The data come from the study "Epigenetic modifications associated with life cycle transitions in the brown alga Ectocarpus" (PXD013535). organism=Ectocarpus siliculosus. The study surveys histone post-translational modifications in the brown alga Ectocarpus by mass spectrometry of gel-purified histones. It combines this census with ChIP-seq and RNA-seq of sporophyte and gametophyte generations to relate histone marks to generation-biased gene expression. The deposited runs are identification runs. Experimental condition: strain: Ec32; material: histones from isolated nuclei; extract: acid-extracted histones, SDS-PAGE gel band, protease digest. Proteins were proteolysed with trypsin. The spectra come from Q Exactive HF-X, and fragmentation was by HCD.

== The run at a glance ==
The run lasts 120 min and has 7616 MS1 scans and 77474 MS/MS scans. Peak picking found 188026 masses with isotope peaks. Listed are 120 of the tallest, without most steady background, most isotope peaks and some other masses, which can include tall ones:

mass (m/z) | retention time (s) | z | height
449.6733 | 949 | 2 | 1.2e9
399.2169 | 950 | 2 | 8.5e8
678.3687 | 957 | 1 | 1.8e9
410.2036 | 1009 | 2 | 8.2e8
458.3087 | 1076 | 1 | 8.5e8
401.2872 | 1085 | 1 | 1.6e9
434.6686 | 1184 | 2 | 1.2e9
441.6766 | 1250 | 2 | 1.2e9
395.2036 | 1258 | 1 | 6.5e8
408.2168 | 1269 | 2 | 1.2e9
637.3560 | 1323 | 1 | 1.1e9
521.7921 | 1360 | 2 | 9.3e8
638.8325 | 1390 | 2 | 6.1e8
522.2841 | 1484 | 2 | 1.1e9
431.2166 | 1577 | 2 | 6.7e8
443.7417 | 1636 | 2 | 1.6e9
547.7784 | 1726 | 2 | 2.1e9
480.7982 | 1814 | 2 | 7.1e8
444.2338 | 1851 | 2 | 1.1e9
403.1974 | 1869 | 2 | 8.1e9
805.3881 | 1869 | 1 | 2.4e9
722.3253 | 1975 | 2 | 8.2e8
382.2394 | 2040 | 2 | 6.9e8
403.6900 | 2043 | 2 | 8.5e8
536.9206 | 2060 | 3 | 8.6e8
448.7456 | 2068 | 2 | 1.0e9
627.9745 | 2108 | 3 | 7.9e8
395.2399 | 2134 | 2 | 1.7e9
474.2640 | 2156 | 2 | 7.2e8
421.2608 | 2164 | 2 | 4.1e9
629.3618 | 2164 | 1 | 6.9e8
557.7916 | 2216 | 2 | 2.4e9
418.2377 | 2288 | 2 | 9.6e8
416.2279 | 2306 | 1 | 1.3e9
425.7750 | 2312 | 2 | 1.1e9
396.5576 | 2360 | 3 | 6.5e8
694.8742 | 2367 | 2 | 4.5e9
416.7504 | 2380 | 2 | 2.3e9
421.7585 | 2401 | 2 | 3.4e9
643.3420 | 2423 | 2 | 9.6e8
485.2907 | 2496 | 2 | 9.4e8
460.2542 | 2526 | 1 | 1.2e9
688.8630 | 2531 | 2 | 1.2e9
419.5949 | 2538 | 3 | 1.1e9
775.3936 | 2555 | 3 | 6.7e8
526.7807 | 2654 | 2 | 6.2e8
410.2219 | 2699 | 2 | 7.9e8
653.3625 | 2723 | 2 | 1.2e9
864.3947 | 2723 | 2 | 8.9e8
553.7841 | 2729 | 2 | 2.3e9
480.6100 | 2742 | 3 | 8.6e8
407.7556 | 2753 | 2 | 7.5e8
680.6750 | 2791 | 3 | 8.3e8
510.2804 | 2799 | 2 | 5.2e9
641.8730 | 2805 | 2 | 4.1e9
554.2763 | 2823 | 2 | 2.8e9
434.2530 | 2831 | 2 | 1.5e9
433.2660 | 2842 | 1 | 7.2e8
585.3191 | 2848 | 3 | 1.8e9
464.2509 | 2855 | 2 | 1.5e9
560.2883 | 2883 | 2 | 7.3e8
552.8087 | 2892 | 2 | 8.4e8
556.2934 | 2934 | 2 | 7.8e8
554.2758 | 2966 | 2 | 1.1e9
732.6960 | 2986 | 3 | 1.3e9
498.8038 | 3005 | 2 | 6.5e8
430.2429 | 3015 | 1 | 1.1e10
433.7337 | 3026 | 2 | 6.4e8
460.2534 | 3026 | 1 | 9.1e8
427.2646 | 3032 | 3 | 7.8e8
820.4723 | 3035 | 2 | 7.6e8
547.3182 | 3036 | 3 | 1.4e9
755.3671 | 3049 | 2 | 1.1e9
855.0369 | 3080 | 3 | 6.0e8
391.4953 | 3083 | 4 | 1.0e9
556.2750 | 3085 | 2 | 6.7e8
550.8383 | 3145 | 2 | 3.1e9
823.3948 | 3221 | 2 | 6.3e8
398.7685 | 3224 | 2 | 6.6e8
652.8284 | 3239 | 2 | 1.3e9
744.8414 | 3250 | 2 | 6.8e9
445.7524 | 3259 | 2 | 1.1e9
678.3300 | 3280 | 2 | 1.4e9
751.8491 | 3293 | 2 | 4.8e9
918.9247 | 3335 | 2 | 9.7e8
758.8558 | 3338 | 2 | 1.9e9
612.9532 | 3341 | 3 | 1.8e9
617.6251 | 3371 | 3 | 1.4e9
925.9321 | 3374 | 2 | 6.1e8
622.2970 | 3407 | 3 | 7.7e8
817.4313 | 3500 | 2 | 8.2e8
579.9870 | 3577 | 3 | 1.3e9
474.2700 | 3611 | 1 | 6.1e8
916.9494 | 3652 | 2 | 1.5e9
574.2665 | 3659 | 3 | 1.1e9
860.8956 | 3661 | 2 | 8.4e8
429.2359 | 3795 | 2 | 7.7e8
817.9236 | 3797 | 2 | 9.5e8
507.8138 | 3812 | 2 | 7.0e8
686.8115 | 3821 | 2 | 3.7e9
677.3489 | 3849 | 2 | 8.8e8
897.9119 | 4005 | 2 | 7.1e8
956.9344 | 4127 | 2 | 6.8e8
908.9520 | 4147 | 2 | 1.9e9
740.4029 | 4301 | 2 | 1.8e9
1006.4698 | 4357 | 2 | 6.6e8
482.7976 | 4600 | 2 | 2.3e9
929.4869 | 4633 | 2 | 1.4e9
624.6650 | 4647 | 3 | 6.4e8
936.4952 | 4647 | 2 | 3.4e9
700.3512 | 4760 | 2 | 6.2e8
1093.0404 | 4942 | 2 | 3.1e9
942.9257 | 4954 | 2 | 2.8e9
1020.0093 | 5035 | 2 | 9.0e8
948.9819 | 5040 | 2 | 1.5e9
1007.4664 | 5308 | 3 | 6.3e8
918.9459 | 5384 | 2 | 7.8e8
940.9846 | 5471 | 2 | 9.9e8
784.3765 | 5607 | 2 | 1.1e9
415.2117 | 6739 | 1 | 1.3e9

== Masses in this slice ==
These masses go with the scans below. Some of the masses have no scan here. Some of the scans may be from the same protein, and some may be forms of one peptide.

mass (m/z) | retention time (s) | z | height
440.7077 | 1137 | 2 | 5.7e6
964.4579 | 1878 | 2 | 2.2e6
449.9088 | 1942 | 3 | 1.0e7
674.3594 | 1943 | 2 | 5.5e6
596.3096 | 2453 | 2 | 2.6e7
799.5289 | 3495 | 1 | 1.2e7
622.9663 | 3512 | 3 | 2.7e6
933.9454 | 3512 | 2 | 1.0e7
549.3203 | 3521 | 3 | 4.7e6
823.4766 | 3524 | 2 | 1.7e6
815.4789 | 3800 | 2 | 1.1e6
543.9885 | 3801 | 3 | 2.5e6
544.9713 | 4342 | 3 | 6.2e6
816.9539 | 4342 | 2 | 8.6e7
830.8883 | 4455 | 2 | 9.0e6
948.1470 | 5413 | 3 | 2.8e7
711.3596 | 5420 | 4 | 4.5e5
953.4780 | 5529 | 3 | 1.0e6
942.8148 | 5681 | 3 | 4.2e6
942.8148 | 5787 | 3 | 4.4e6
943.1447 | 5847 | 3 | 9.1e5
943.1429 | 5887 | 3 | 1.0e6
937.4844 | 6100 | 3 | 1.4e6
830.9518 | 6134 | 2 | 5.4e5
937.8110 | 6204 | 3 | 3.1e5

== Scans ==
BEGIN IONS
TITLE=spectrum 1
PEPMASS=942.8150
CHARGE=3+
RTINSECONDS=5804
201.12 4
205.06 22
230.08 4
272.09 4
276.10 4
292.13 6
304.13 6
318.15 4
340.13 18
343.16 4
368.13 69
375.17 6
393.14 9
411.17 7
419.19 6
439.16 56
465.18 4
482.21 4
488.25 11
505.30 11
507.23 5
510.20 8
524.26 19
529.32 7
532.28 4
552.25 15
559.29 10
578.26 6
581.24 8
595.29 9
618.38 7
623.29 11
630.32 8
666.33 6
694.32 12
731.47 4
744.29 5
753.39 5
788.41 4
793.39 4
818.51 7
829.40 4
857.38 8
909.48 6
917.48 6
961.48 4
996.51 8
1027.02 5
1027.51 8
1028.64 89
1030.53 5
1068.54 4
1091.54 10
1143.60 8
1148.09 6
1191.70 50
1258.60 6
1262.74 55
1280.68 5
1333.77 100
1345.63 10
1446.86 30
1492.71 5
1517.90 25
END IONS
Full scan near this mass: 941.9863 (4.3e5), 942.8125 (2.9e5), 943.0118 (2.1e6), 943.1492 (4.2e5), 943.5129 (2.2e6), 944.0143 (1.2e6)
Peak identities:
* 788.41 = y8
* 1030.53 = y10 +LE
* 1143.60 = y11 +L
* 1280.68 = y12 +H
* 961.48 = y18²⁺
* 1027.02 = y19²⁺ +M
* 1091.54 = y20²⁺ +E
* 1148.09 = y21²⁺ +L
* 419.19 = b4
* 532.28 = b5 +L
* 201.12 = y2-NH3
Peptide call: ITGM[Oxidation]LLEMDNGELLHLLESPDSLAAK, 90%
From: Polyadenylate-binding protein (PABP, D8LTD5)
Probably mixed in: M[Oxidation]GYAIAAYPLSLLSASIK (2+), giving b2 205.06, b3 368.13, b4 439.16, y5 505.30, b5 552.25, y6 618.38, b6 623.29, b7 694.32, y7 731.47, b8 857.38, y11 1191.70, y12 1262.74

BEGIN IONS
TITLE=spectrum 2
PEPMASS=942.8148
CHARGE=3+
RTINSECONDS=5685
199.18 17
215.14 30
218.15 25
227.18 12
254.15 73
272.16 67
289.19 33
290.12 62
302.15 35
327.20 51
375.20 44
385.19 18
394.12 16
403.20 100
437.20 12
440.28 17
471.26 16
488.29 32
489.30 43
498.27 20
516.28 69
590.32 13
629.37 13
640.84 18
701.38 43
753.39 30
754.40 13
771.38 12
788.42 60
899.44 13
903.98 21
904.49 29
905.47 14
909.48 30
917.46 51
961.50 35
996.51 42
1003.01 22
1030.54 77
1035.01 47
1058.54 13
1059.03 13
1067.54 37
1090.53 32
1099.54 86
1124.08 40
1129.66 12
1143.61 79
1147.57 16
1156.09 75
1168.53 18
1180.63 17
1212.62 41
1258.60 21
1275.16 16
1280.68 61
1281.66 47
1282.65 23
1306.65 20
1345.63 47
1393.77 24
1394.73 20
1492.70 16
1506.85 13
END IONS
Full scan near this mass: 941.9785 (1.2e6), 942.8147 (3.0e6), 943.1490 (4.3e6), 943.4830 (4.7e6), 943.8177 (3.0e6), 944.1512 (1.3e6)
Same precursor as scan 1, but 2 min earlier. A modification may sit on another residue here, which would move the fragments between the two sites. Shared peaks include scan 1's y8, y10, y11, y12 and y18²⁺.
Peak identities:
* 218.15 = y2 +AK
* 289.19 = y3 +A
* 489.30 = y5 +SL
* 701.38 = y7 +PD
* 788.42 = y8 +S
* 917.46 = y9 +E
* 1030.54 = y10 +L
* 1143.61 = y11 +L
* 1280.68 = y12 +H
* 640.84 = y12²⁺
* 1393.77 = y13 +L
* 1506.85 = y14 +L
* 903.98 = y17²⁺ +NGE
* 961.50 = y18²⁺ +D
* 1035.01 = y19²⁺ +M[Oxidation]
* 1099.54 = y20²⁺ +E
* 1156.09 = y21²⁺ +L
* 1212.62 = y22²⁺ +L
* 1306.65 = y24²⁺ +GM
* 215.14 = b2 +IT
* 272.16 = b3 +G
* 403.20 = b4 +M
* 516.28 = b5 +L
* 629.37 = b6 +L
* 771.38 = y8-NH3
* 899.44 = y9-H2O
* 1003.01 = y19-CH4SO²⁺
* 1067.54 = y20-CH4SO²⁺
* 1090.53 = y20-H2O²⁺
* 1124.08 = y21-CH4SO²⁺
* 1147.57 = y21-NH3²⁺
* 254.15 = b3-H2O
* 385.19 = b4-H2O
* 498.27 = b5-H2O
* 375.20 = a4
* 488.29 = a5
* 199.18 = LL-CO internal
* 227.18 = LL internal
* 290.12 = TGM internal
* 302.15 = GML internal
* 904.49 = y17²⁺ M+1
Peptide call: ITGMLLEM[Oxidation]DNGELLHLLESPDSLAAK, 99%
From: Polyadenylate-binding protein (PABP, D8LTD5)

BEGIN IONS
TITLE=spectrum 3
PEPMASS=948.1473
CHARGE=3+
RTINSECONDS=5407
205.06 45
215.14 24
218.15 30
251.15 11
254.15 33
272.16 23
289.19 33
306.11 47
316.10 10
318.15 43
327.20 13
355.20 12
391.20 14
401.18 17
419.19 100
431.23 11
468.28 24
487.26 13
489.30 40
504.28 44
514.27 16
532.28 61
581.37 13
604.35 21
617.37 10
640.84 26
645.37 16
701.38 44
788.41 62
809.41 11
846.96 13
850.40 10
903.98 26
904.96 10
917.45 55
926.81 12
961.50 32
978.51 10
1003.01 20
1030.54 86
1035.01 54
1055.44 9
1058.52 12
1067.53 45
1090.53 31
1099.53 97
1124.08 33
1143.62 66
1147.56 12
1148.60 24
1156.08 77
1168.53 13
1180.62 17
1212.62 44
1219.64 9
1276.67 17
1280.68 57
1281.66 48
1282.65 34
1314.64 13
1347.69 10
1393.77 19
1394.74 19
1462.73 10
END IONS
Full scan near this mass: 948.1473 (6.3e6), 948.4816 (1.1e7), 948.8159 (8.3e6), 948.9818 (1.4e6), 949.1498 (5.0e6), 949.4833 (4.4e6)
Relative to scan 1, the neutral mass is about 16.00 Da heavier. Recurring here: that scan's b4, b5, y8, y10, y11, y12 and y18²⁺. Shifted by that mass, divided by the ion's charge: scan 1's y19²⁺ to 1035.01, y20²⁺ to 1099.53, y21²⁺ to 1156.08.
Peak identities:
* 218.15 = y2 +AK
* 289.19 = y3 +A
* 489.30 = y5 +SL
* 701.38 = y7 +PD
* 788.41 = y8 +S
* 917.45 = y9 +E
* 1030.54 = y10 +L
* 1143.62 = y11 +L
* 1280.68 = y12 +H
* 640.84 = y12²⁺
* 1393.77 = y13 +L
* 846.96 = y16²⁺ +GEL
* 903.98 = y17²⁺ +N
* 961.50 = y18²⁺ +D
* 1035.01 = y19²⁺ +M[Oxidation]
* 1099.53 = y20²⁺ +E
* 1156.08 = y21²⁺ +L
* 1212.62 = y22²⁺ +L
* 1314.64 = y24²⁺ +GM[Oxidation]
* 215.14 = b2 +IT
* 272.16 = b3 +G
* 419.19 = b4 +M[Oxidation]
* 532.28 = b5 +L
* 645.37 = b6 +L
* 850.40 = b15²⁺
* 1003.01 = y19-CH4SO²⁺
* 1067.53 = y20-CH4SO²⁺
* 1090.53 = y20-H2O²⁺
* 1124.08 = y21-CH4SO²⁺
* 1147.56 = y21-NH3²⁺
* 1180.62 = y22-CH4SO²⁺
* 1282.65 = y24-CH4SO²⁺
* 254.15 = b3-H2O
* 355.20 = b4-CH4SO
* 401.18 = b4-H2O
* 468.28 = b5-CH4SO
* 514.27 = b5-H2O
* 581.37 = b6-CH4SO
* 391.20 = a4
* 504.28 = a5
* 926.81 = parent-CH4SO³⁺
* 205.06 = GM[Oxidation] internal
* 251.15 = LH internal
* 306.11 = TGM[Oxidation] internal
* 318.15 = GM[Oxidation]L internal
* 431.23 = GM[Oxidation]LL internal
Peptide call: ITGM[Oxidation]LLEM[Oxidation]DNGELLHLLESPDSLAAK, 99%
From: Polyadenylate-binding protein (PABP, D8LTD5)
Probably mixed in: SSIFDAGAGIM[Oxidation]LNPNFVK (2+), giving y5 604.35, y8 978.51, y11 1219.64, y12 1276.67, y14 1462.73

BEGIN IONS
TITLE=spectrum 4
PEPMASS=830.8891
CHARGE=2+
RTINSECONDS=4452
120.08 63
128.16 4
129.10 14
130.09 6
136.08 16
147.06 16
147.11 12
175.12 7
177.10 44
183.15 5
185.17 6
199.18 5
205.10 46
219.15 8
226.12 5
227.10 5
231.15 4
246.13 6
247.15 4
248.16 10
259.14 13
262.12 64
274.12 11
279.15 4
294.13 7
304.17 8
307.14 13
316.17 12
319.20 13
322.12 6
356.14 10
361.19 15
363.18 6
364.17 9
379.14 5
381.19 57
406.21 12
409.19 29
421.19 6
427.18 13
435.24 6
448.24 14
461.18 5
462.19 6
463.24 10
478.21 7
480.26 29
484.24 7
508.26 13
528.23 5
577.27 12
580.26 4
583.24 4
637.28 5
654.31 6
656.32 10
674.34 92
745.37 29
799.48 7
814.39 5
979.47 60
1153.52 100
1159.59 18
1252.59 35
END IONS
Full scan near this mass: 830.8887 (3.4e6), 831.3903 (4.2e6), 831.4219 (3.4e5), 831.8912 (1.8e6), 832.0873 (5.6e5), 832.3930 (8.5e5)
Peak identities:
* 147.11 = y1 +K
* 248.16 = y2 +T
* 319.20 = y3 +A
* 448.24 = y4 +E
* 674.34 = y6 +PE
* 745.37 = y7 +A
* 979.47 = y9 +FS
* 1153.52 = y10 +C[Propionamide]
* 577.27 = y10²⁺
* 1252.59 = y11 +V
* 205.10 = b2 +GF
* 262.12 = b3 +G
* 409.19 = b4 +F
* 508.26 = b5 +V
* 129.10 = y1-H2O
* 130.09 = y1-NH3
* 656.32 = y6-H2O
* 177.10 = a2
* 381.19 = a4
* 480.26 = a5
* 219.15 = FV-CO internal
* 227.10 = PE internal
* 246.13 = VC[Propionamide]-CO internal
* 247.15 = FV internal
* 274.12 = VC[Propionamide] internal
* 294.13 = C[Propionamide]F-CO internal
* 304.17 = GFV internal
* 322.12 = C[Propionamide]F internal
* 356.14 = PEE internal
* 421.19 = FVC[Propionamide] internal
* 427.18 = APEE internal
* 120.08 = imm F
Peptide call: GFGFVC[Propionamide]FSAPEEATK, 90%
From: Polyadenylate-binding protein (PABP, D8LTD5)

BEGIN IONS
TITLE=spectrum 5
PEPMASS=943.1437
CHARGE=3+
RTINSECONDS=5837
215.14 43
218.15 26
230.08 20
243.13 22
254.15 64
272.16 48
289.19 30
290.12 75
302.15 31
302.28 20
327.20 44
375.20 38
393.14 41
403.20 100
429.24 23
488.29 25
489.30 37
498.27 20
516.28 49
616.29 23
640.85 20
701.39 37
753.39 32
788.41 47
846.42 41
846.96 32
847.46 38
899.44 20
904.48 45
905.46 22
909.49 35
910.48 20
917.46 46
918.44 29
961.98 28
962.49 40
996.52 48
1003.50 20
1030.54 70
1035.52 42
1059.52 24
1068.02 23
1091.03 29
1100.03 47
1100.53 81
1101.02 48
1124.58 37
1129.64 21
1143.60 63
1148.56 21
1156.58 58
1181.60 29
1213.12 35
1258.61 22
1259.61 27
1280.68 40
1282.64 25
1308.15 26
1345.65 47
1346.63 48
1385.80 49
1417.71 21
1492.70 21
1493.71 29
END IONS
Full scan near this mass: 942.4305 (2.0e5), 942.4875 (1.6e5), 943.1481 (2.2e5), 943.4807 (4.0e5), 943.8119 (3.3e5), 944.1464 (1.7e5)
Compared with scan 1, this peptide measures about 0.99 Da heavier. The peaks in common include scan 1's y8, y10 and y12. Moved by the same mass, divided by the ion's charge: that scan's y18²⁺ to 961.98.
Peak identities:
* 218.15 = y2 +AK
* 289.19 = y3 +A
* 489.30 = y5 +SL
* 701.39 = y7 +PD
* 788.41 = y8 +S
* 917.46 = y9 +E
* 1030.54 = y10 +L
* 1280.68 = y12 +HL
* 640.85 = y12²⁺
* 846.96 = y16²⁺
* 904.48 = y17²⁺ +N[Deamidated]
* 961.98 = y18²⁺ +D
* 1035.52 = y19²⁺ +M[Oxidation]
* 1100.03 = y20²⁺ +E
* 1156.58 = y21²⁺ +L
* 1213.12 = y22²⁺ +L
* 215.14 = b2 +IT
* 272.16 = b3 +G
* 403.20 = b4 +M
* 516.28 = b5 +L
* 899.44 = b16²⁺
* 1003.50 = y19-CH4SO²⁺
* 1068.02 = y20-CH4SO²⁺
* 1091.03 = y20-H2O²⁺
* 1124.58 = y21-CH4SO²⁺
* 254.15 = b3-H2O
* 498.27 = b5-H2O
* 488.29 = a5
* 243.13 = LE internal
* 290.12 = TGM internal
* 302.15 = GML internal
* 847.46 = y16²⁺ M+1
* 962.49 = y18²⁺ M+1
* 1100.53 = y20²⁺ M+1
Peptide call: ITGMLLEM[Oxidation]DN[Deamidated]GELLHLLESPDSLAAK, 95%
From: Polyadenylate-binding protein (PABP, D8LTD5)

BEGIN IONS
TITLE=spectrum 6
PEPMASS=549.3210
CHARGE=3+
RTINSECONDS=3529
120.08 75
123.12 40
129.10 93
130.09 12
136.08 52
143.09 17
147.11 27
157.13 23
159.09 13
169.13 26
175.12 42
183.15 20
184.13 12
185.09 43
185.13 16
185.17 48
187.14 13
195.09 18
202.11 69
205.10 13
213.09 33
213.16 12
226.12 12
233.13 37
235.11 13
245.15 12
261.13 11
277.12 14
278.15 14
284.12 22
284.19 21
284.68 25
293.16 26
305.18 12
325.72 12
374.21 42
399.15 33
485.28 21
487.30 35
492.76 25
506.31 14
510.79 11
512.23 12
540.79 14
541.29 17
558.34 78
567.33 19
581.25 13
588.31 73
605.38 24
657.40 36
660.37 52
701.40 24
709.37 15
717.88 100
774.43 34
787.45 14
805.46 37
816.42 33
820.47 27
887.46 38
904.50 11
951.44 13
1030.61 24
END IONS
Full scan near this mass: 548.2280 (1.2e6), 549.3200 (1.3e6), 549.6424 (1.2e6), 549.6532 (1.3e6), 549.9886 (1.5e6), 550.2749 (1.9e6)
Peak identities:
* 175.12 = y1 +R
* 487.30 = y4 +LAQ
* 558.34 = y5 +A
* 657.40 = y6 +V
* 820.47 = y7 +Y
* 1030.61 = y9 +PI
* 261.13 = b2 +M[Oxidation]L
* 374.21 = b3 +L
* 233.13 = a2
* 136.08 = imm Y
Peptide call: M[Oxidation]LLNKPIYVALAQR, 99%
From: Polyadenylate-binding protein (PABP, D8LTD5)

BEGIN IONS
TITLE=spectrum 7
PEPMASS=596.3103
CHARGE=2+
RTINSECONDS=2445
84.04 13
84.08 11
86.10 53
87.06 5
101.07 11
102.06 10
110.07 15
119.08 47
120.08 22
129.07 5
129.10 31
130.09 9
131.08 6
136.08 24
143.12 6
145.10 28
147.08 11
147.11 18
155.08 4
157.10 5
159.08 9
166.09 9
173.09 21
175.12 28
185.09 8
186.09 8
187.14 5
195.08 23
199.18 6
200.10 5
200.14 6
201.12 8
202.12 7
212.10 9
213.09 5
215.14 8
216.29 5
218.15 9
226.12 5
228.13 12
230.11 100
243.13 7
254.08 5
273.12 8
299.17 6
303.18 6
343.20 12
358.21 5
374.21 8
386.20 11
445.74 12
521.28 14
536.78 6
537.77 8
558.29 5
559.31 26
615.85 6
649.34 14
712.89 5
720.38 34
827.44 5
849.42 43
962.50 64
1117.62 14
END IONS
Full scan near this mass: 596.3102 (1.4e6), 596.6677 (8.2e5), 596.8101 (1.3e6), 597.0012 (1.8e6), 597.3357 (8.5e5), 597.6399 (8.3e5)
Peak identities:
* 175.12 = y1 +R
* 303.18 = y2 +Q
* 521.28 = y4 +FA
* 649.34 = y5 +Q
* 720.38 = y6 +A
* 849.42 = y7 +E
* 962.50 = y8 +L
* 230.11 = b2 +TQ
* 343.20 = b3 +L
* 536.78 = y9-H2O²⁺
* 212.10 = b2-H2O
* 213.09 = b2-NH3
* 202.12 = a2
* 200.10 = AQ internal
* 215.14 = LE-CO internal
* 243.13 = LE internal
* 84.04 = imm E-H2O
* 86.10 = imm L/I
* 101.07 = imm Q
* 102.06 = imm E
* 120.08 = imm F
Peptide call: TQLEAQFAQR, 99%
From: Polyadenylate-binding protein (PABP, D8LTD5)

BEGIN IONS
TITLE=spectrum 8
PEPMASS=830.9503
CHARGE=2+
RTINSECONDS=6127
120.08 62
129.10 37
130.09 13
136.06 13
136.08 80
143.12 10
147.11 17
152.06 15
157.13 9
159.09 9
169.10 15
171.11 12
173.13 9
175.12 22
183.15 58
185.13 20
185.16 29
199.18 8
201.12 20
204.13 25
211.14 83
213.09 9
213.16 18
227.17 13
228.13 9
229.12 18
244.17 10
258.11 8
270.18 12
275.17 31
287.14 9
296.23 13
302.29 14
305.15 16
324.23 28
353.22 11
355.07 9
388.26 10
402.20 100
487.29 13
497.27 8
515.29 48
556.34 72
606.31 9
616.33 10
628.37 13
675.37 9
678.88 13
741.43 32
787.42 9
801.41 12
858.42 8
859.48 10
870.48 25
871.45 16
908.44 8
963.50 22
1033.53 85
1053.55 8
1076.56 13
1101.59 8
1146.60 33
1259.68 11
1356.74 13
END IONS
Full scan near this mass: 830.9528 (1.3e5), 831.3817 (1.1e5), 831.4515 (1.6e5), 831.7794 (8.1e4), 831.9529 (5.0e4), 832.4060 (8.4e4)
Peak identities:
* 147.11 = y1 +K
* 204.13 = y2 +G
* 275.17 = y3 +A
* 388.26 = y4 +L
* 556.34 = y6 +PA
* 741.43 = y8 +GQ
* 870.48 = y9 +E
* 1033.53 = y10 +Y
* 1146.60 = y11 +I
* 1356.74 = y13 +PL
* 678.88 = y13²⁺
* 305.15 = b2 +[Formyl]-LY
* 402.20 = b3 +P
* 515.29 = b4 +L
* 628.37 = b5 +I
* 129.10 = y1-H2O
* 130.09 = y1-NH3
* 287.14 = b2-H2O
* 497.27 = b4-H2O
* 487.29 = a4
* 157.13 = AL-CO internal
* 169.10 = PA internal
* 183.15 = PL-CO internal
* 185.13 = AL internal
* 199.18 = LI-CO internal
* 211.14 = PL internal
* 227.17 = LI internal
* 324.23 = PLI internal
* 353.22 = PALA internal
* 616.33 = PLIYE internal
* 136.08 = imm Y
Peptide call: [Formyl]-LYPLIYEGQPALAGK, 85%; alternatively something else, 15%
From: Polyadenylate-binding protein (PABP, D8LTD5)

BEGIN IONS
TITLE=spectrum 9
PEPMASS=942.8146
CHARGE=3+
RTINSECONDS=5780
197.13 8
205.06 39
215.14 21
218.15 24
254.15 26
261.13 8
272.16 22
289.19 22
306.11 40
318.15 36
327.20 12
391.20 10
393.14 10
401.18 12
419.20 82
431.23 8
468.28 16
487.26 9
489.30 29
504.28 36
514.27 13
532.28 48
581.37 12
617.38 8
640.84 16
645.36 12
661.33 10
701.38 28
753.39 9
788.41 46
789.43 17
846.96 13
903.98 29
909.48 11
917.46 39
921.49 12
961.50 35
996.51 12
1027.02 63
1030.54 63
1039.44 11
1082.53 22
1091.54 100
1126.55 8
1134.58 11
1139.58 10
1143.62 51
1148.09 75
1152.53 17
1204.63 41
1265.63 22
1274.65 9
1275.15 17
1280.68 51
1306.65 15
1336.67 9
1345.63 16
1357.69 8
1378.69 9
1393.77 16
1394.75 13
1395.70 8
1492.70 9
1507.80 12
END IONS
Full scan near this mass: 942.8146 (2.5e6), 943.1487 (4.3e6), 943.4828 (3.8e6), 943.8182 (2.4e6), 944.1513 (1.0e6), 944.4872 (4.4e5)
The same precursor as scan 2, but 2 min later. A modification may sit on another residue here, which would move the fragments between the two sites. Shared peaks include that scan's y10, y11, y12, y12²⁺, y13, y17²⁺, y18²⁺ and y24²⁺.
Peak identities:
* 218.15 = y2 +AK
* 289.19 = y3 +A
* 489.30 = y5 +SL
* 701.38 = y7 +PD
* 788.41 = y8 +S
* 917.46 = y9 +E
* 1030.54 = y10 +L
* 1143.62 = y11 +L
* 1280.68 = y12 +H
* 640.84 = y12²⁺
* 1393.77 = y13 +L
* 846.96 = y16²⁺ +GEL
* 903.98 = y17²⁺ +N
* 961.50 = y18²⁺ +D
* 1027.02 = y19²⁺ +M
* 1091.54 = y20²⁺ +E
* 1148.09 = y21²⁺ +L
* 1204.63 = y22²⁺ +L
* 1306.65 = y24²⁺ +GM[Oxidation]
* 215.14 = b2 +IT
* 272.16 = b3 +G
* 419.20 = b4 +M[Oxidation]
* 532.28 = b5 +L
* 645.36 = b6 +L
* 1082.53 = y20-H2O²⁺
* 1274.65 = y24-CH4SO²⁺
* 197.13 = b2-H2O
* 254.15 = b3-H2O
* 401.18 = b4-H2O
* 468.28 = b5-CH4SO
* 514.27 = b5-H2O
* 581.37 = b6-CH4SO
* 391.20 = a4
* 504.28 = a5
* 205.06 = GM[Oxidation] internal
* 261.13 = M[Oxidation]L internal
* 306.11 = TGM[Oxidation] internal
* 318.15 = GM[Oxidation]L internal
* 431.23 = GM[Oxidation]LL internal
* 487.26 = LLEM internal
* 1275.15 = y24-CH4SO²⁺ M+1
Peptide call: ITGM[Oxidation]LLEMDNGELLHLLESPDSLAAK, 99%
From: Polyadenylate-binding protein (PABP, D8LTD5)
Probably mixed in: NDYFSDFSGVYSQISR (2+), giving b3 393.14, y6 753.39, y8 909.48, y9 996.51, y12 1345.63, y13 1492.70

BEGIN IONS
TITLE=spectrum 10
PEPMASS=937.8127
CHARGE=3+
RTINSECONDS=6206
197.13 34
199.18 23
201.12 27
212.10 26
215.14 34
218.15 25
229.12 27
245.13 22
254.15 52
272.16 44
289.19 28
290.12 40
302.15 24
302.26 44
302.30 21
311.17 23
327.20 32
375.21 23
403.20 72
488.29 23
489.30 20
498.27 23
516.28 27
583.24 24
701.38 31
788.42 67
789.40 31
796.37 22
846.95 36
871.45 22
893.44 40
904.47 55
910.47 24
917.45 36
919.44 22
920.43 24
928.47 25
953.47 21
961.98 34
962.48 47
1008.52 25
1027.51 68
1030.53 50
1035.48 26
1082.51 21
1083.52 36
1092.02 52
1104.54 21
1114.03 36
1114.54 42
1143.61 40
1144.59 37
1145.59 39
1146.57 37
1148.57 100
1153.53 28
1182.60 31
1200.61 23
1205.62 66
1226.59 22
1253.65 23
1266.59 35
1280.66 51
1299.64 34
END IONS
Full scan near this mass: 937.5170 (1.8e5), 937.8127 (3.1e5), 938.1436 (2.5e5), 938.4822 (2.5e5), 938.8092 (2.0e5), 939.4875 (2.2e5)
Compared with scan 5, this peptide measures about 15.99 Da lighter. The peaks in common include that scan's y7, y8, y9, y10, y12, y16²⁺, y17²⁺ and y18²⁺. Shifted by that mass, divided by the ion's charge: scan 5's y19²⁺ to 1027.51, y20²⁺ to 1092.02, y21²⁺ to 1148.57.
Peak identities:
* 218.15 = y2 +AK
* 289.19 = y3 +A
* 489.30 = y5 +SL
* 701.38 = y7 +PD
* 788.42 = y8 +S
* 917.45 = y9 +E
* 1030.53 = y10 +L
* 1143.61 = y11 +L
* 1280.66 = y12 +H
* 846.95 = y16²⁺
* 904.47 = y17²⁺ +N[Deamidated]
* 961.98 = y18²⁺ +D
* 1027.51 = y19²⁺ +M
* 1092.02 = y20²⁺ +E
* 1148.57 = y21²⁺ +L
* 215.14 = b2 +IT
* 272.16 = b3 +G
* 403.20 = b4 +M
* 516.28 = b5 +L
* 1104.54 = b20²⁺
* 201.12 = y2-NH3
* 953.47 = y18-NH3²⁺
* 1083.52 = y20-NH3²⁺
* 197.13 = b2-H2O
* 254.15 = b3-H2O
* 498.27 = b5-H2O
* 871.45 = b8-H2O
* 1153.53 = b21-NH3²⁺
* 375.21 = a4
* 488.29 = a5
* 245.13 = ML internal
* 290.12 = TGM internal
* 302.15 = GML internal
* 962.48 = y18²⁺ M+1
Peptide call: ITGMLLEMDN[Deamidated]GELLHLLESPDSLAAK, 98%
From: Polyadenylate-binding protein (PABP, D8LTD5)

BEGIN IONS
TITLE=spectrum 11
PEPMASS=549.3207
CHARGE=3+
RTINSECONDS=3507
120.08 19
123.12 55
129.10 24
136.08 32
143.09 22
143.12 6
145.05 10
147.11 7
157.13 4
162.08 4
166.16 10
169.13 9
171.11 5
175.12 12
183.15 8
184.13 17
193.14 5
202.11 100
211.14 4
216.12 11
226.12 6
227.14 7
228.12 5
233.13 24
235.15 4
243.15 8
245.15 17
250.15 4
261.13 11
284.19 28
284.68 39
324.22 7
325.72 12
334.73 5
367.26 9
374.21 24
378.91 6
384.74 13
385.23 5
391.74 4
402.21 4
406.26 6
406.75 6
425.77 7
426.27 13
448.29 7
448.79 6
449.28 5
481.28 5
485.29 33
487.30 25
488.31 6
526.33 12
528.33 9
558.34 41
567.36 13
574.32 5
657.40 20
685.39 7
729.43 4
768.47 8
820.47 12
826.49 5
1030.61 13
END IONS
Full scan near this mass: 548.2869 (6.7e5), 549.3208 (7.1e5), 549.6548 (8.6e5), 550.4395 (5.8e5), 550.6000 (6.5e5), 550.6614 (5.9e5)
The same precursor as scan 6 and at about the same time. Recurring here: scan 6's b2, b3, y1, y4, y5, y6, y7 and y9.
Peak identities:
* 175.12 = y1 +R
* 487.30 = y4 +LAQ
* 558.34 = y5 +A
* 657.40 = y6 +V
* 820.47 = y7 +Y
* 1030.61 = y9 +PI
* 261.13 = b2 +M[Oxidation]L
* 374.21 = b3 +L
* 826.49 = b7
* 233.13 = a2
* 136.08 = imm Y
Peptide call: M[Oxidation]LLNKPIYVALAQR, 99%
From: Polyadenylate-binding protein (PABP, D8LTD5)

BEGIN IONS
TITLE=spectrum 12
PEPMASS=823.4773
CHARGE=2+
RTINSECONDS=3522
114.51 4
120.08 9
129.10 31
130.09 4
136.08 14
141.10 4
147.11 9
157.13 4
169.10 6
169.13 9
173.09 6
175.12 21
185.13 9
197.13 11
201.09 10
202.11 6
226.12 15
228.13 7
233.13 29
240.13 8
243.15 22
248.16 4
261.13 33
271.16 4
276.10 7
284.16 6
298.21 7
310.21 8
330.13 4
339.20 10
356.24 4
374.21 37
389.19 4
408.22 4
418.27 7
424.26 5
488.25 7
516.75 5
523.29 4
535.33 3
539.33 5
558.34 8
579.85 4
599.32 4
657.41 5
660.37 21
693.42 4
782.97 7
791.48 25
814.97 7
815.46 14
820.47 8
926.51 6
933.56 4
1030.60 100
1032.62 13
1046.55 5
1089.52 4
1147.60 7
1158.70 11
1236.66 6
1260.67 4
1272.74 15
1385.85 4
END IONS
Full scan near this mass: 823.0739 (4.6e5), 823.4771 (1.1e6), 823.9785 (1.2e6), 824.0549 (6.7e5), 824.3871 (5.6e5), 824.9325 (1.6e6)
Same neutral mass as scan 11, at another charge and at about the same time. Shared peaks include scan 11's b2, b3, y1, y5, y6, y7 and y9.
Peak identities:
* 175.12 = y1 +R
* 558.34 = y5
* 657.41 = y6 +V
* 820.47 = y7 +Y
* 933.56 = y8 +I
* 1030.60 = y9 +P
* 1158.70 = y10 +K
* 579.85 = y10²⁺
* 1385.85 = y12 +LN
* 693.42 = y12²⁺
* 261.13 = b2 +M[Oxidation]L
* 374.21 = b3 +L
* 488.25 = b4 +N
* 1272.74 = b11
* 197.13 = b2-CH4SO
* 310.21 = b3-CH4SO
* 424.26 = b4-CH4SO
* 599.32 = b5-NH3
* 233.13 = a2
* 791.48 = parent-CH4SO²⁺
* 814.97 = parent-NH3²⁺
* 157.13 = AL-CO internal
* 185.13 = AL internal
* 228.13 = LN internal
* 243.15 = NK internal
* 136.08 = imm Y
Peptide call: M[Oxidation]LLNKPIYVALAQR, 99%
From: Polyadenylate-binding protein (PABP, D8LTD5)

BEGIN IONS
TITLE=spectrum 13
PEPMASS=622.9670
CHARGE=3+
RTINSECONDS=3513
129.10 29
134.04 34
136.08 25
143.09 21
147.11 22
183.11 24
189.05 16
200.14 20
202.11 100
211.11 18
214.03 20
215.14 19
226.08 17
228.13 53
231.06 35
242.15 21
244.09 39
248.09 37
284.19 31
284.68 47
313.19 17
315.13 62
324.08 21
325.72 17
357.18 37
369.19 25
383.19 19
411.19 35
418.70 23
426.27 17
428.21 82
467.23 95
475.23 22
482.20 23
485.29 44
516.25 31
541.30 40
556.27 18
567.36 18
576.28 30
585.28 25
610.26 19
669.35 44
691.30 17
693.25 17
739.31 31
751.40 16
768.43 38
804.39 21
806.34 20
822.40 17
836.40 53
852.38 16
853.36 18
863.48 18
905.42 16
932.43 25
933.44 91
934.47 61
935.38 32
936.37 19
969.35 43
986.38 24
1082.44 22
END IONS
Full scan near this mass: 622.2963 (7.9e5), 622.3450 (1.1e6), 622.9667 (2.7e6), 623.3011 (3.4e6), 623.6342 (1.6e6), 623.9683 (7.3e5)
Peak identities:
* 248.09 = y2 +N[Deamidated]N
* 986.38 = y8
* 228.13 = b2 +IN
* 357.18 = b3 +E
* 428.21 = b4 +A
* 541.30 = b5 +L
* 669.35 = b6 +Q
* 231.06 = y2-NH3
* 969.35 = y8-NH3
* 1082.44 = y9-NH3
* 211.11 = b2-NH3
* 411.19 = b4-NH3
* 751.40 = b7-NH3
* 200.14 = a2
* 313.19 = ALQ internal
* 315.13 = NEA internal
* 482.20 = SEHQ internal
Peptide call: INEALQVLSEHQQEN[Deamidated]N, 85%; alternatively INEALQVLSEHQQENN[Deamidated], 10%
The fragments leave the site open.
From: Polyadenylate-binding protein (PABP, D8LTD5)

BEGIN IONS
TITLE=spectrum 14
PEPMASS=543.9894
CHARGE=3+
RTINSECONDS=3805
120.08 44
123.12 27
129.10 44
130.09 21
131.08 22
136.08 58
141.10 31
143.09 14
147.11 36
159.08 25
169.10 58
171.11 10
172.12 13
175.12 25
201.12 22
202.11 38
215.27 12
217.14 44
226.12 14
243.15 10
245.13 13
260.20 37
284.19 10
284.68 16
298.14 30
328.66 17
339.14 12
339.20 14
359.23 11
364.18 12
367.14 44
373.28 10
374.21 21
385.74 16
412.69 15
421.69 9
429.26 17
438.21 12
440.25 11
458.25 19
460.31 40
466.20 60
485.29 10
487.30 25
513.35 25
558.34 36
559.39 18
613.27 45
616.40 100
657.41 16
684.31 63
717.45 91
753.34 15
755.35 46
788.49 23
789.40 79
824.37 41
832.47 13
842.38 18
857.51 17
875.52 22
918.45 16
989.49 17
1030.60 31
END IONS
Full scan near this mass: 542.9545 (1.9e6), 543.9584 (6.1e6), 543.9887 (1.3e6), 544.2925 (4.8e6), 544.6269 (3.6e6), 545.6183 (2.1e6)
Relative to scan 12, the neutral mass is about 15.99 Da lighter. The peaks in common include scan 12's y1, y5, y6 and y9. Shifted by that mass: that scan's b2 to 245.13.
Peak identities:
* 175.12 = y1 +R
* 374.21 = y3 +AQ
* 487.30 = y4 +L
* 558.34 = y5 +A
* 657.41 = y6 +V
* 1030.60 = y9 +PIY
* 245.13 = b2 +ML
* 217.14 = a2
* 136.08 = imm Y
Peptide call: MLLNKPIYVALAQR, 99%
From: Polyadenylate-binding protein (PABP, D8LTD5)

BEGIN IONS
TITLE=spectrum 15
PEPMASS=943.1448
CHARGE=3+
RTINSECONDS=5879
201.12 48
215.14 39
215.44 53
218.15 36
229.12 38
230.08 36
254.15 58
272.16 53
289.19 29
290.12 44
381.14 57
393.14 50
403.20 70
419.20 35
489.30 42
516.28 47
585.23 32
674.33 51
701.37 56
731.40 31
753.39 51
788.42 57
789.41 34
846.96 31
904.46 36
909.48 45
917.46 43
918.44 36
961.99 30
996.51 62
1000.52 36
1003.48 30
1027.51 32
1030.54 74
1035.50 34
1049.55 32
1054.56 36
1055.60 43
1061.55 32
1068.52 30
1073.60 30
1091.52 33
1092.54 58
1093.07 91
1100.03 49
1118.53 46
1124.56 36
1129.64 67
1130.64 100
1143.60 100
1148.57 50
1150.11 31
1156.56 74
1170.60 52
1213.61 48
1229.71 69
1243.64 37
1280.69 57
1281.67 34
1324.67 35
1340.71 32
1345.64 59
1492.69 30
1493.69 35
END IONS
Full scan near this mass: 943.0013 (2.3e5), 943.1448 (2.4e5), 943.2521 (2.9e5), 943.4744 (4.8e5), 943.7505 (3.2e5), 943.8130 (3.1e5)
The same precursor as scan 5. The peaks in common include that scan's y10, y12, y16²⁺, y17²⁺, y18²⁺, y19²⁺, y20²⁺ and y21²⁺.
Peak identities:
* 218.15 = y2 +AK
* 289.19 = y3 +A
* 489.30 = y5 +SL
* 701.37 = y7 +PD
* 788.42 = y8 +S
* 917.46 = y9 +E
* 1030.54 = y10 +L
* 1280.69 = y12 +HL
* 846.96 = y16²⁺
* 904.46 = y17²⁺ +N[Deamidated]
* 961.99 = y18²⁺ +D
* 1035.50 = y19²⁺ +M[Oxidation]
* 1100.03 = y20²⁺ +E
* 1156.56 = y21²⁺ +L
* 215.14 = b2 +IT
* 272.16 = b3 +G
* 403.20 = b4 +M
* 516.28 = b5 +L
* 201.12 = y2-NH3
* 1091.52 = y20-NH3²⁺
* 1124.56 = y21-CH4SO²⁺
* 254.15 = b3-H2O
* 290.12 = TGM internal
Peptide call: ITGMLLEM[Oxidation]DN[Deamidated]GELLHLLESPDSLAAK, 98%
From: Polyadenylate-binding protein (PABP, D8LTD5)

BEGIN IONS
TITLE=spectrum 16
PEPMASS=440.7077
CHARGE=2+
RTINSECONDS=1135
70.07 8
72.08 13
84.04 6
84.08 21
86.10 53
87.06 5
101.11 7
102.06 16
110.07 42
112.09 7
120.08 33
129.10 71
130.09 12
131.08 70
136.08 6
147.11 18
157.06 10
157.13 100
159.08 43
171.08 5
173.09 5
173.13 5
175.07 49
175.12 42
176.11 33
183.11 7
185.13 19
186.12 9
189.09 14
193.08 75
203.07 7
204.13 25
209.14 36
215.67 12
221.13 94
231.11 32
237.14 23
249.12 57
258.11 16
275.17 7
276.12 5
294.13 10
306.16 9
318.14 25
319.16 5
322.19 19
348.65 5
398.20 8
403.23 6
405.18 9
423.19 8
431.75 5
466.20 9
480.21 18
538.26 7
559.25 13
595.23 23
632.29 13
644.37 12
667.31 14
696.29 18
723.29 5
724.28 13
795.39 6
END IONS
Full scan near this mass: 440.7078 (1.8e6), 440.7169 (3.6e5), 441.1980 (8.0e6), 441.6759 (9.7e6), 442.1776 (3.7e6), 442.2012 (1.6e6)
Peak identities:
* 147.11 = y1 +K
* 204.13 = y2 +G
* 319.16 = y3 +N[Deamidated]
* 466.20 = y4 +M[Oxidation]
* 595.23 = y5 +E
* 696.29 = y6 +T
* 348.65 = y6²⁺
* 185.13 = b2 +AI
* 129.10 = y1-H2O
* 130.09 = y1-NH3
* 186.12 = y2-H2O
* 632.29 = y6-CH4SO
* 157.13 = a2
* 84.04 = imm E-H2O
* 84.08 = imm K-NH3
* 86.10 = imm L/I
* 101.11 = imm K
* 102.06 = imm E
Peptide call: AITEM[Oxidation]N[Deamidated]GK, 95%
From: Polyadenylate-binding protein (PABP, D8LTD5)

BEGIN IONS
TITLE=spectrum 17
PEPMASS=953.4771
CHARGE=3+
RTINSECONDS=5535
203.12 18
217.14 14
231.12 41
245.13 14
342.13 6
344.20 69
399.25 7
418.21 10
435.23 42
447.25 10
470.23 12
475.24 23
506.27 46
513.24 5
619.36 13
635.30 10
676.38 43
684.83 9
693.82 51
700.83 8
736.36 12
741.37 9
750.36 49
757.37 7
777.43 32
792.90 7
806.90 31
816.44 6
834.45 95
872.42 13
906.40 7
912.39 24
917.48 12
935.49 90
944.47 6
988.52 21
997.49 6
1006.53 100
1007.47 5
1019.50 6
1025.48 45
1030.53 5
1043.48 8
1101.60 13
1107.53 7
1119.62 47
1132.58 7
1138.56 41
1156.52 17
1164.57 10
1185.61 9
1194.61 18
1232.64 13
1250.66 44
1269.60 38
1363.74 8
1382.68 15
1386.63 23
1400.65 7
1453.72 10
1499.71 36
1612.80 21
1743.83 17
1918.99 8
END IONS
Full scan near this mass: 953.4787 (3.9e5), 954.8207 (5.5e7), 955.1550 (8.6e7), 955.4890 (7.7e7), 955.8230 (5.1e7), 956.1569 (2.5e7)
Peak identities: no assignments
Peptide call: unassigned

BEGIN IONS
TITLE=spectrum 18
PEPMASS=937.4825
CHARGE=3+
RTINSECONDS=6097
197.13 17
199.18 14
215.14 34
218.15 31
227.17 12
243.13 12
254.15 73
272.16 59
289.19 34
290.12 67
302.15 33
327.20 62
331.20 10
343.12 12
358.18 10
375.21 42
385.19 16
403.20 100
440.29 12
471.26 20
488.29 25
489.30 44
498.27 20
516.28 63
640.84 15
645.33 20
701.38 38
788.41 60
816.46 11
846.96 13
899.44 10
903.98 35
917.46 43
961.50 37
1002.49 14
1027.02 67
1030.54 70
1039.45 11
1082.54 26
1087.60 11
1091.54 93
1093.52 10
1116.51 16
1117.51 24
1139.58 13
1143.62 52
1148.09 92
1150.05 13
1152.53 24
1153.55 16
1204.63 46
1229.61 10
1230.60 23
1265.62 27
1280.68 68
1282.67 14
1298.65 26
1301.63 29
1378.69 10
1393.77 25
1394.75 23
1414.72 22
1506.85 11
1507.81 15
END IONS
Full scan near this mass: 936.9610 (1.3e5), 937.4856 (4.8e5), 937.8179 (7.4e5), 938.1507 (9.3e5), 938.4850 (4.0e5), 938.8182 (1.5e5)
Relative to scan 10, this peptide measures about 0.99 Da lighter. The peaks in common include that scan's y5, y7, y8, y9, y10, y11, y12 and y16²⁺. Shifted by that mass, divided by the ion's charge: scan 10's y17²⁺ to 903.98, y18²⁺ to 961.50, y19²⁺ to 1027.02, y20²⁺ to 1091.54, y21²⁺ to 1148.09.
Peak identities:
* 218.15 = y2 +AK
* 289.19 = y3 +A
* 489.30 = y5 +SL
* 701.38 = y7 +PD
* 788.41 = y8 +S
* 917.46 = y9 +E
* 1030.54 = y10 +L
* 1143.62 = y11 +L
* 1280.68 = y12 +H
* 640.84 = y12²⁺
* 1393.77 = y13 +L
* 1506.85 = y14 +L
* 846.96 = y16²⁺ +GE
* 903.98 = y17²⁺ +N
* 961.50 = y18²⁺ +D
* 1027.02 = y19²⁺ +M
* 1091.54 = y20²⁺ +E
* 1148.09 = y21²⁺ +L
* 1204.63 = y22²⁺ +L
* 1298.65 = y24²⁺ +GM
* 215.14 = b2 +IT
* 272.16 = b3 +G
* 403.20 = b4 +M
* 516.28 = b5 +L
* 899.44 = y9-H2O
* 1082.54 = y20-H2O²⁺
* 1139.58 = y21-NH3²⁺
* 197.13 = b2-H2O
* 254.15 = b3-H2O
* 385.19 = b4-H2O
* 498.27 = b5-H2O
* 375.21 = a4
* 488.29 = a5
* 199.18 = LL-CO internal
* 227.17 = LL internal
* 243.13 = LE internal
* 290.12 = TGM internal
* 302.15 = GML internal
Peptide call: ITGMLLEMDNGELLHLLESPDSLAAK, 99%
From: Polyadenylate-binding protein (PABP, D8LTD5)

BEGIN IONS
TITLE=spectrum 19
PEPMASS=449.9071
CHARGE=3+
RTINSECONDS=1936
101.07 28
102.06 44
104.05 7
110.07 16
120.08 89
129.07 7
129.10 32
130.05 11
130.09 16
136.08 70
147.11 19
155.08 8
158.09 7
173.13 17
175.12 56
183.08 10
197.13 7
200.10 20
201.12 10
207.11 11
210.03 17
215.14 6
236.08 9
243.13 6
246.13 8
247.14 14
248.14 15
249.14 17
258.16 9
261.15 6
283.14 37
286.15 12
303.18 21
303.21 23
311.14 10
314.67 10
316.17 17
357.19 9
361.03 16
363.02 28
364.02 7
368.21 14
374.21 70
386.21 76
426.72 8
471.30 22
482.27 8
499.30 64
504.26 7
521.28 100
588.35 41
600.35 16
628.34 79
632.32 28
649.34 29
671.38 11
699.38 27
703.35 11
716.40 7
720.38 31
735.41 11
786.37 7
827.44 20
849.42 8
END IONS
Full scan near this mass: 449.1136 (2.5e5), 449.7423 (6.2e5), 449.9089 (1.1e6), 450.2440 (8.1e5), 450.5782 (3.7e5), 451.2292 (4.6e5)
Against scan 7, this peptide measures about 156.09 Da heavier. Recurring here: that scan's y1, y2, y4, y5, y6 and y7. Moved by the same mass: that scan's b2 to 386.21 (b3 here), b3 to 499.30 (b4 here).
Peak identities:
* 175.12 = y1 +R
* 303.18 = y2 +Q
* 374.21 = y3 +A
* 521.28 = y4 +F
* 261.15 = y4²⁺
* 649.34 = y5 +Q
* 720.38 = y6 +A
* 849.42 = y7 +E
* 258.16 = b2 +RT
* 386.21 = b3 +Q
* 499.30 = b4 +L
* 628.34 = b5 +E
* 314.67 = b5²⁺
* 699.38 = b6 +A
* 827.44 = b7 +Q
* 158.09 = y1-NH3
* 286.15 = y2-NH3
* 357.19 = y3-NH3
* 504.26 = y4-NH3
* 632.32 = y5-NH3
* 703.35 = y6-NH3
* 482.27 = b4-NH3
* 471.30 = a4
* 600.35 = a5
* 671.38 = a6
* 200.10 = AQ internal
* 215.14 = LE-CO internal
* 243.13 = LE internal
* 101.07 = imm Q
* 102.06 = imm E
* 120.08 = imm F
Peptide call: RTQLEAQFAQR, 99%
From: Polyadenylate-binding protein (PABP, D8LTD5)

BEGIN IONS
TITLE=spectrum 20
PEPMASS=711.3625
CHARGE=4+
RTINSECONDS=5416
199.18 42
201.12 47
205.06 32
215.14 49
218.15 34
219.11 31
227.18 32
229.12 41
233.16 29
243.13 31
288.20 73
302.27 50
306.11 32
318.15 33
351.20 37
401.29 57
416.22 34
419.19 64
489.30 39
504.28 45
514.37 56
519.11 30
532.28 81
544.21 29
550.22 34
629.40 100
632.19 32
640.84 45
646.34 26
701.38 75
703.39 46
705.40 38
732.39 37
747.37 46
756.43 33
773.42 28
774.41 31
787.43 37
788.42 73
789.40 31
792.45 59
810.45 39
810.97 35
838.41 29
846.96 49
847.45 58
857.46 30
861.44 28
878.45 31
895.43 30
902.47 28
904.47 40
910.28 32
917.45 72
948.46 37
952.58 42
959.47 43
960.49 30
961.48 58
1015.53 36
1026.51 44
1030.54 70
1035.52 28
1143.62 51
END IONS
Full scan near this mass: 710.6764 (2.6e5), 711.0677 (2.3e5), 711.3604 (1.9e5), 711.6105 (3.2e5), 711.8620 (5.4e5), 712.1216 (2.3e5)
The same neutral mass as scan 3, at another charge and at about the same time. Recurring here: that scan's y7, y8, y9, y10, y11, y12²⁺, y16²⁺ and y18²⁺.
Peak identities:
* 218.15 = y2 +AK
* 489.30 = y5 +SLA
* 701.38 = y7 +PD
* 351.20 = y7²⁺
* 788.42 = y8 +S
* 917.45 = y9 +E
* 1030.54 = y10 +L
* 1143.62 = y11 +L
* 640.84 = y12²⁺ +H
* 846.96 = y16²⁺
* 961.48 = y18²⁺ +DN
* 215.14 = b2 +IT
* 419.19 = b4 +GM[Oxidation]
* 532.28 = b5 +L
* 774.41 = b7 +LE
* 201.12 = y2-NH3
* 1026.51 = y19-NH3²⁺
* 504.28 = a5
* 306.11 = TGM[Oxidation] internal
* 318.15 = GM[Oxidation]L internal
Peptide call: ITGM[Oxidation]LLEM[Oxidation]DNGELLHLLESPDSLAAK, 99%
From: Polyadenylate-binding protein (PABP, D8LTD5)

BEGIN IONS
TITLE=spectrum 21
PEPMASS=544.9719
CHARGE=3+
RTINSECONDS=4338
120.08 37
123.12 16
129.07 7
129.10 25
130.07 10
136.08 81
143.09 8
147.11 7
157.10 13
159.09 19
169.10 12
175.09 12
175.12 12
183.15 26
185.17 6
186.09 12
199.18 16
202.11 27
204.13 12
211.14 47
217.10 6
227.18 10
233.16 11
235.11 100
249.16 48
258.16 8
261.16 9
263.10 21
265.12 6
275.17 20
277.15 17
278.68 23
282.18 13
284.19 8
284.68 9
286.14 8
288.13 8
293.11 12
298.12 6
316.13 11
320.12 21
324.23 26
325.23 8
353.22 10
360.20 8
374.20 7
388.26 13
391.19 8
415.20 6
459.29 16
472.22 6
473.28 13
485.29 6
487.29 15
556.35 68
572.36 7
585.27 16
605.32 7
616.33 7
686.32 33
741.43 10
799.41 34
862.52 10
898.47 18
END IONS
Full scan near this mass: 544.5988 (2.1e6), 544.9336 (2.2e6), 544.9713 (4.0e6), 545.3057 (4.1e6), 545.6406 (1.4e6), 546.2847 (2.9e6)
Compared with scan 8, this peptide measures about 27.99 Da lighter. Shared peaks include scan 8's y1, y2, y3, y4, y6 and y8. Shifted by that mass: scan 8's b2 to 277.15, b3 to 374.20, b4 to 487.29.
Peak identities:
* 147.11 = y1 +K
* 204.13 = y2 +G
* 275.17 = y3 +A
* 388.26 = y4 +L
* 459.29 = y5 +A
* 556.35 = y6 +P
* 278.68 = y6²⁺
* 741.43 = y8 +GQ
* 277.15 = b2 +LY
* 374.20 = b3 +P
* 487.29 = b4 +L
* 129.10 = y1-H2O
* 249.16 = a2
* 282.18 = PAL internal
* 324.23 = PLI internal
* 353.22 = PALA internal
* 616.33 = PLIYE internal
* 136.08 = imm Y
Peptide call: LYPLIYEGQPALAGK, 99%
From: Polyadenylate-binding protein (PABP, D8LTD5)
Probably mixed in: DFGVEWVITGHSER (3+), giving y1 175.12, b2 263.10, b3 320.12, y3 391.19, y5 585.27, y6 686.32, y7 799.41, y8 898.47

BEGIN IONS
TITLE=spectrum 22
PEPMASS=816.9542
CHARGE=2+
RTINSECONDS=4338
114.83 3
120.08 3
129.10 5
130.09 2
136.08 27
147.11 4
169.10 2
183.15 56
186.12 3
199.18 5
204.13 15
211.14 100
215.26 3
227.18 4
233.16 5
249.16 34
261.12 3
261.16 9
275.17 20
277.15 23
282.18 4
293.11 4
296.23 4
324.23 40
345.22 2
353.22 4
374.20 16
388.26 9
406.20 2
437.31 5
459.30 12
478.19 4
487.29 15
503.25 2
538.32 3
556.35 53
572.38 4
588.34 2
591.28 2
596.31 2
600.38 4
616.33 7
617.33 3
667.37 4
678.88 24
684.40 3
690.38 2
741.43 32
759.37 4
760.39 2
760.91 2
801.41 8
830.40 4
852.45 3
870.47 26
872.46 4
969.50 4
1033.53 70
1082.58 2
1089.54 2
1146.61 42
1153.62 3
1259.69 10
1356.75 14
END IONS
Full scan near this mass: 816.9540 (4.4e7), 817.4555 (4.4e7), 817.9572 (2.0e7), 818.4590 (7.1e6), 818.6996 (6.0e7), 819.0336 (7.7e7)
Same neutral mass as scan 21, at another charge and at about the same time. Shared peaks include that scan's b4, y1, y2, y3, y4, y5, y6 and y8.
Peak identities:
* 147.11 = y1 +K
* 204.13 = y2 +G
* 275.17 = y3 +A
* 388.26 = y4 +L
* 459.30 = y5 +A
* 556.35 = y6 +P
* 684.40 = y7 +Q
* 741.43 = y8 +G
* 870.47 = y9 +E
* 1033.53 = y10 +Y
* 1146.61 = y11 +I
* 1259.69 = y12 +L
* 1356.75 = y13 +P
* 678.88 = y13²⁺
* 277.15 = b2 +LY
* 374.20 = b3 +P
* 487.29 = b4 +L
* 600.38 = b5 +I
* 129.10 = y1-H2O
* 130.09 = y1-NH3
* 186.12 = y2-H2O
* 667.37 = y7-NH3
* 852.45 = y9-H2O
* 249.16 = a2
* 572.38 = a5
* 169.10 = PA internal
* 183.15 = PL-CO internal
* 199.18 = LI-CO internal
* 211.14 = PL internal
* 227.18 = LI internal
* 261.12 = YP internal
* 282.18 = PAL internal
* 293.11 = YE internal
* 324.23 = PLI internal
* 353.22 = PALA internal
* 406.20 = IYE internal
* 478.19 = YEGQ internal
* 616.33 = PLIYE internal
* 136.08 = imm Y
Peptide call: LYPLIYEGQPALAGK, 99%
From: Polyadenylate-binding protein (PABP, D8LTD5)

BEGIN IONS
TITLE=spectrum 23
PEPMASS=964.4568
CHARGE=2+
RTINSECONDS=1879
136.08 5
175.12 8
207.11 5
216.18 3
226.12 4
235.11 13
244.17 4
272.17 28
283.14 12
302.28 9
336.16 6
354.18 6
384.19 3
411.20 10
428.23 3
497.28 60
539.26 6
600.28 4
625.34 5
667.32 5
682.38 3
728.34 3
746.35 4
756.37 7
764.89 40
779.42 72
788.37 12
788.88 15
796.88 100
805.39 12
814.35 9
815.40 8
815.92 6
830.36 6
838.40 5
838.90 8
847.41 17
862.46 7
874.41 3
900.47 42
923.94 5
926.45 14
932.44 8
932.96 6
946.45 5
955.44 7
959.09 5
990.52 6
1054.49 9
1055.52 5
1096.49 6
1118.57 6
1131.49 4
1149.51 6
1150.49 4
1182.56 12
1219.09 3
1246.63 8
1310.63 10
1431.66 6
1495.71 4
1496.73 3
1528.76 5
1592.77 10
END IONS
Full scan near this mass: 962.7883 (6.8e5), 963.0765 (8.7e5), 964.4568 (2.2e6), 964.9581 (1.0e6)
Peak identities:
* 175.12 = y1 +R
* 272.17 = y2 +P
* 497.28 = y4 +PQ
* 625.34 = y5 +Q
* 779.42 = y7 +PG
* 926.45 = y8 +M[Oxidation]
* 1182.56 = y10 +QQ
* 1310.63 = y11 +Q
* 1495.71 = y13 +GQ
* 1592.77 = y14 +P
* 796.88 = y14²⁺
* 847.41 = y15²⁺ +T
* 235.11 = b2 +YA
* 336.16 = b3 +T
* 746.35 = b7
* 874.41 = b8 +Q
* 1149.51 = b10 +QM[Oxidation]
* 862.46 = y8-CH4SO
* 1118.57 = y10-CH4SO
* 1246.63 = y11-CH4SO
* 1528.76 = y14-CH4SO
* 764.89 = y14-CH4SO²⁺
* 788.37 = y14-NH3²⁺
* 838.40 = y15-H2O²⁺
* 838.90 = y15-NH3²⁺
* 600.28 = b6-H2O
* 728.34 = b7-H2O
* 1131.49 = b10-H2O
* 207.11 = a2
* 226.12 = QP internal
* 283.14 = PGQ internal
* 354.18 = QPQ internal
* 384.19 = TPGQ internal
* 411.20 = PGQQ internal
* 667.32 = PGQQQQ internal
* 136.08 = imm Y
* 788.88 = y14-NH3²⁺ M+1
Peptide call: YATPGQQQQM[Oxidation]PGQPQPR, 99%
From: Polyadenylate-binding protein (PABP, D8LTD5)

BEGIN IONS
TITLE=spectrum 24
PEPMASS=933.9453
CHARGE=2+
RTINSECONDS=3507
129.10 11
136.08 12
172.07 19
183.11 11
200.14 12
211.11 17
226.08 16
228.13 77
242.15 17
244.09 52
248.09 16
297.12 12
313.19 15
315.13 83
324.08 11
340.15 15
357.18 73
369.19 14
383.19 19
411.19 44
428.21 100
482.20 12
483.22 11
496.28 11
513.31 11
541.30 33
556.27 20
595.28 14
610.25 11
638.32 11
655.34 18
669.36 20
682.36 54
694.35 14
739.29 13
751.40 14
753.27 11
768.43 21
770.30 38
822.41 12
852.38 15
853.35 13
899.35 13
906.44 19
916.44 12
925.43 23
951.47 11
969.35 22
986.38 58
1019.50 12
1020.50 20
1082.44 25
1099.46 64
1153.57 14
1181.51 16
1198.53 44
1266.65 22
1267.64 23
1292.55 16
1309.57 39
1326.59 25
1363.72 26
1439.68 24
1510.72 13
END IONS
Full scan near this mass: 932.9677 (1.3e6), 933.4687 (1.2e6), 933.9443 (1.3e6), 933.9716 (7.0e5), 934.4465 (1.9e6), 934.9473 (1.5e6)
The same neutral mass as scan 13, at another charge and at about the same time. Shared peaks include that scan's b2, b3, b4, b5, b6, y2 and y8.
Peak identities:
* 248.09 = y2 +N[Deamidated]N
* 770.30 = y6
* 899.35 = y7 +E
* 986.38 = y8 +S
* 1099.46 = y9 +L
* 1198.53 = y10 +V
* 1326.59 = y11 +Q
* 1439.68 = y12 +L
* 1510.72 = y13 +A
* 228.13 = b2 +IN
* 357.18 = b3 +E
* 428.21 = b4 +A
* 541.30 = b5 +L
* 669.36 = b6 +Q
* 768.43 = b7 +V
* 753.27 = y6-NH3
* 969.35 = y8-NH3
* 1082.44 = y9-NH3
* 1181.51 = y10-NH3
* 1309.57 = y11-NH3
* 211.11 = b2-NH3
* 340.15 = b3-NH3
* 411.19 = b4-NH3
* 751.40 = b7-NH3
* 200.14 = a2
* 513.31 = a5
* 925.43 = parent-NH3²⁺
* 226.08 = NE-H2O internal
* 242.15 = LQ internal
* 244.09 = NE internal
* 297.12 = NEA-H2O internal
* 313.19 = ALQ internal
* 315.13 = NEA internal
* 482.20 = SEHQ internal
Peptide call: INEALQVLSEHQQEN[Deamidated]N, 95%
From: Polyadenylate-binding protein (PABP, D8LTD5)

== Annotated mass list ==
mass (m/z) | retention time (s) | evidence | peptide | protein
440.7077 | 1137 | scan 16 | AITEM[Oxidation]N[Deamidated]GK | PABP
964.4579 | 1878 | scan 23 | YATPGQQQQM[Oxidation]PGQPQPR | PABP
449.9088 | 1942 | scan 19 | RTQLEAQFAQR | PABP
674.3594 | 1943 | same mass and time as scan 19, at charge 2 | RTQLEAQFAQR | PABP
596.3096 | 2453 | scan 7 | TQLEAQFAQR | PABP
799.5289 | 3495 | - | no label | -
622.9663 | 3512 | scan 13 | INEALQVLSEHQQEN[Deamidated]N (site uncertain) | PABP
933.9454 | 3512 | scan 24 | INEALQVLSEHQQEN[Deamidated]N | PABP
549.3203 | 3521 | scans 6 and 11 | M[Oxidation]LLNKPIYVALAQR | PABP
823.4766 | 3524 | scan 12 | M[Oxidation]LLNKPIYVALAQR | PABP
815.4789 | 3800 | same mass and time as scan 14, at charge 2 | MLLNKPIYVALAQR | PABP
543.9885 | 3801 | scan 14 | MLLNKPIYVALAQR | PABP
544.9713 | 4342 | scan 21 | LYPLIYEGQPALAGK | PABP
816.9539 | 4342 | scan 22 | LYPLIYEGQPALAGK | PABP
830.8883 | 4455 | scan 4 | GFGFVC[Propionamide]FSAPEEATK | PABP
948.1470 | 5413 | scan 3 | ITGM[Oxidation]LLEM[Oxidation]DNGELLHLLESPDSLAAK | PABP
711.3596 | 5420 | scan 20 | ITGM[Oxidation]LLEM[Oxidation]DNGELLHLLESPDSLAAK | PABP
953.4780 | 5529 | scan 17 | no label | -
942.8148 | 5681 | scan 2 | ITGMLLEM[Oxidation]DNGELLHLLESPDSLAAK | PABP
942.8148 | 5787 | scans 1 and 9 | ITGM[Oxidation]LLEMDNGELLHLLESPDSLAAK | PABP
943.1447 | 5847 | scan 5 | ITGMLLEM[Oxidation]DN[Deamidated]GELLHLLESPDSLAAK | PABP
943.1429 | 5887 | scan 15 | ITGMLLEM[Oxidation]DN[Deamidated]GELLHLLESPDSLAAK | PABP
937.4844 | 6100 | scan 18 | ITGMLLEMDNGELLHLLESPDSLAAK | PABP
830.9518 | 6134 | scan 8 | [Formyl]-LYPLIYEGQPALAGK | PABP
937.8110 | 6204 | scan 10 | ITGMLLEMDN[Deamidated]GELLHLLESPDSLAAK | PABP

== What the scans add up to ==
- Scans 1, 2, 3, 4, 5, 6, 7, 8, 9, 10, 11, 12, 13, 14, 15, 16, 18, 19, 20, 21, 22, 23 and 24: 9 peptides of Polyadenylate-binding protein (PABP, D8LTD5). These scans cover residues 383-419, 424-434, 500-516 and 632-688 of its 688 residues.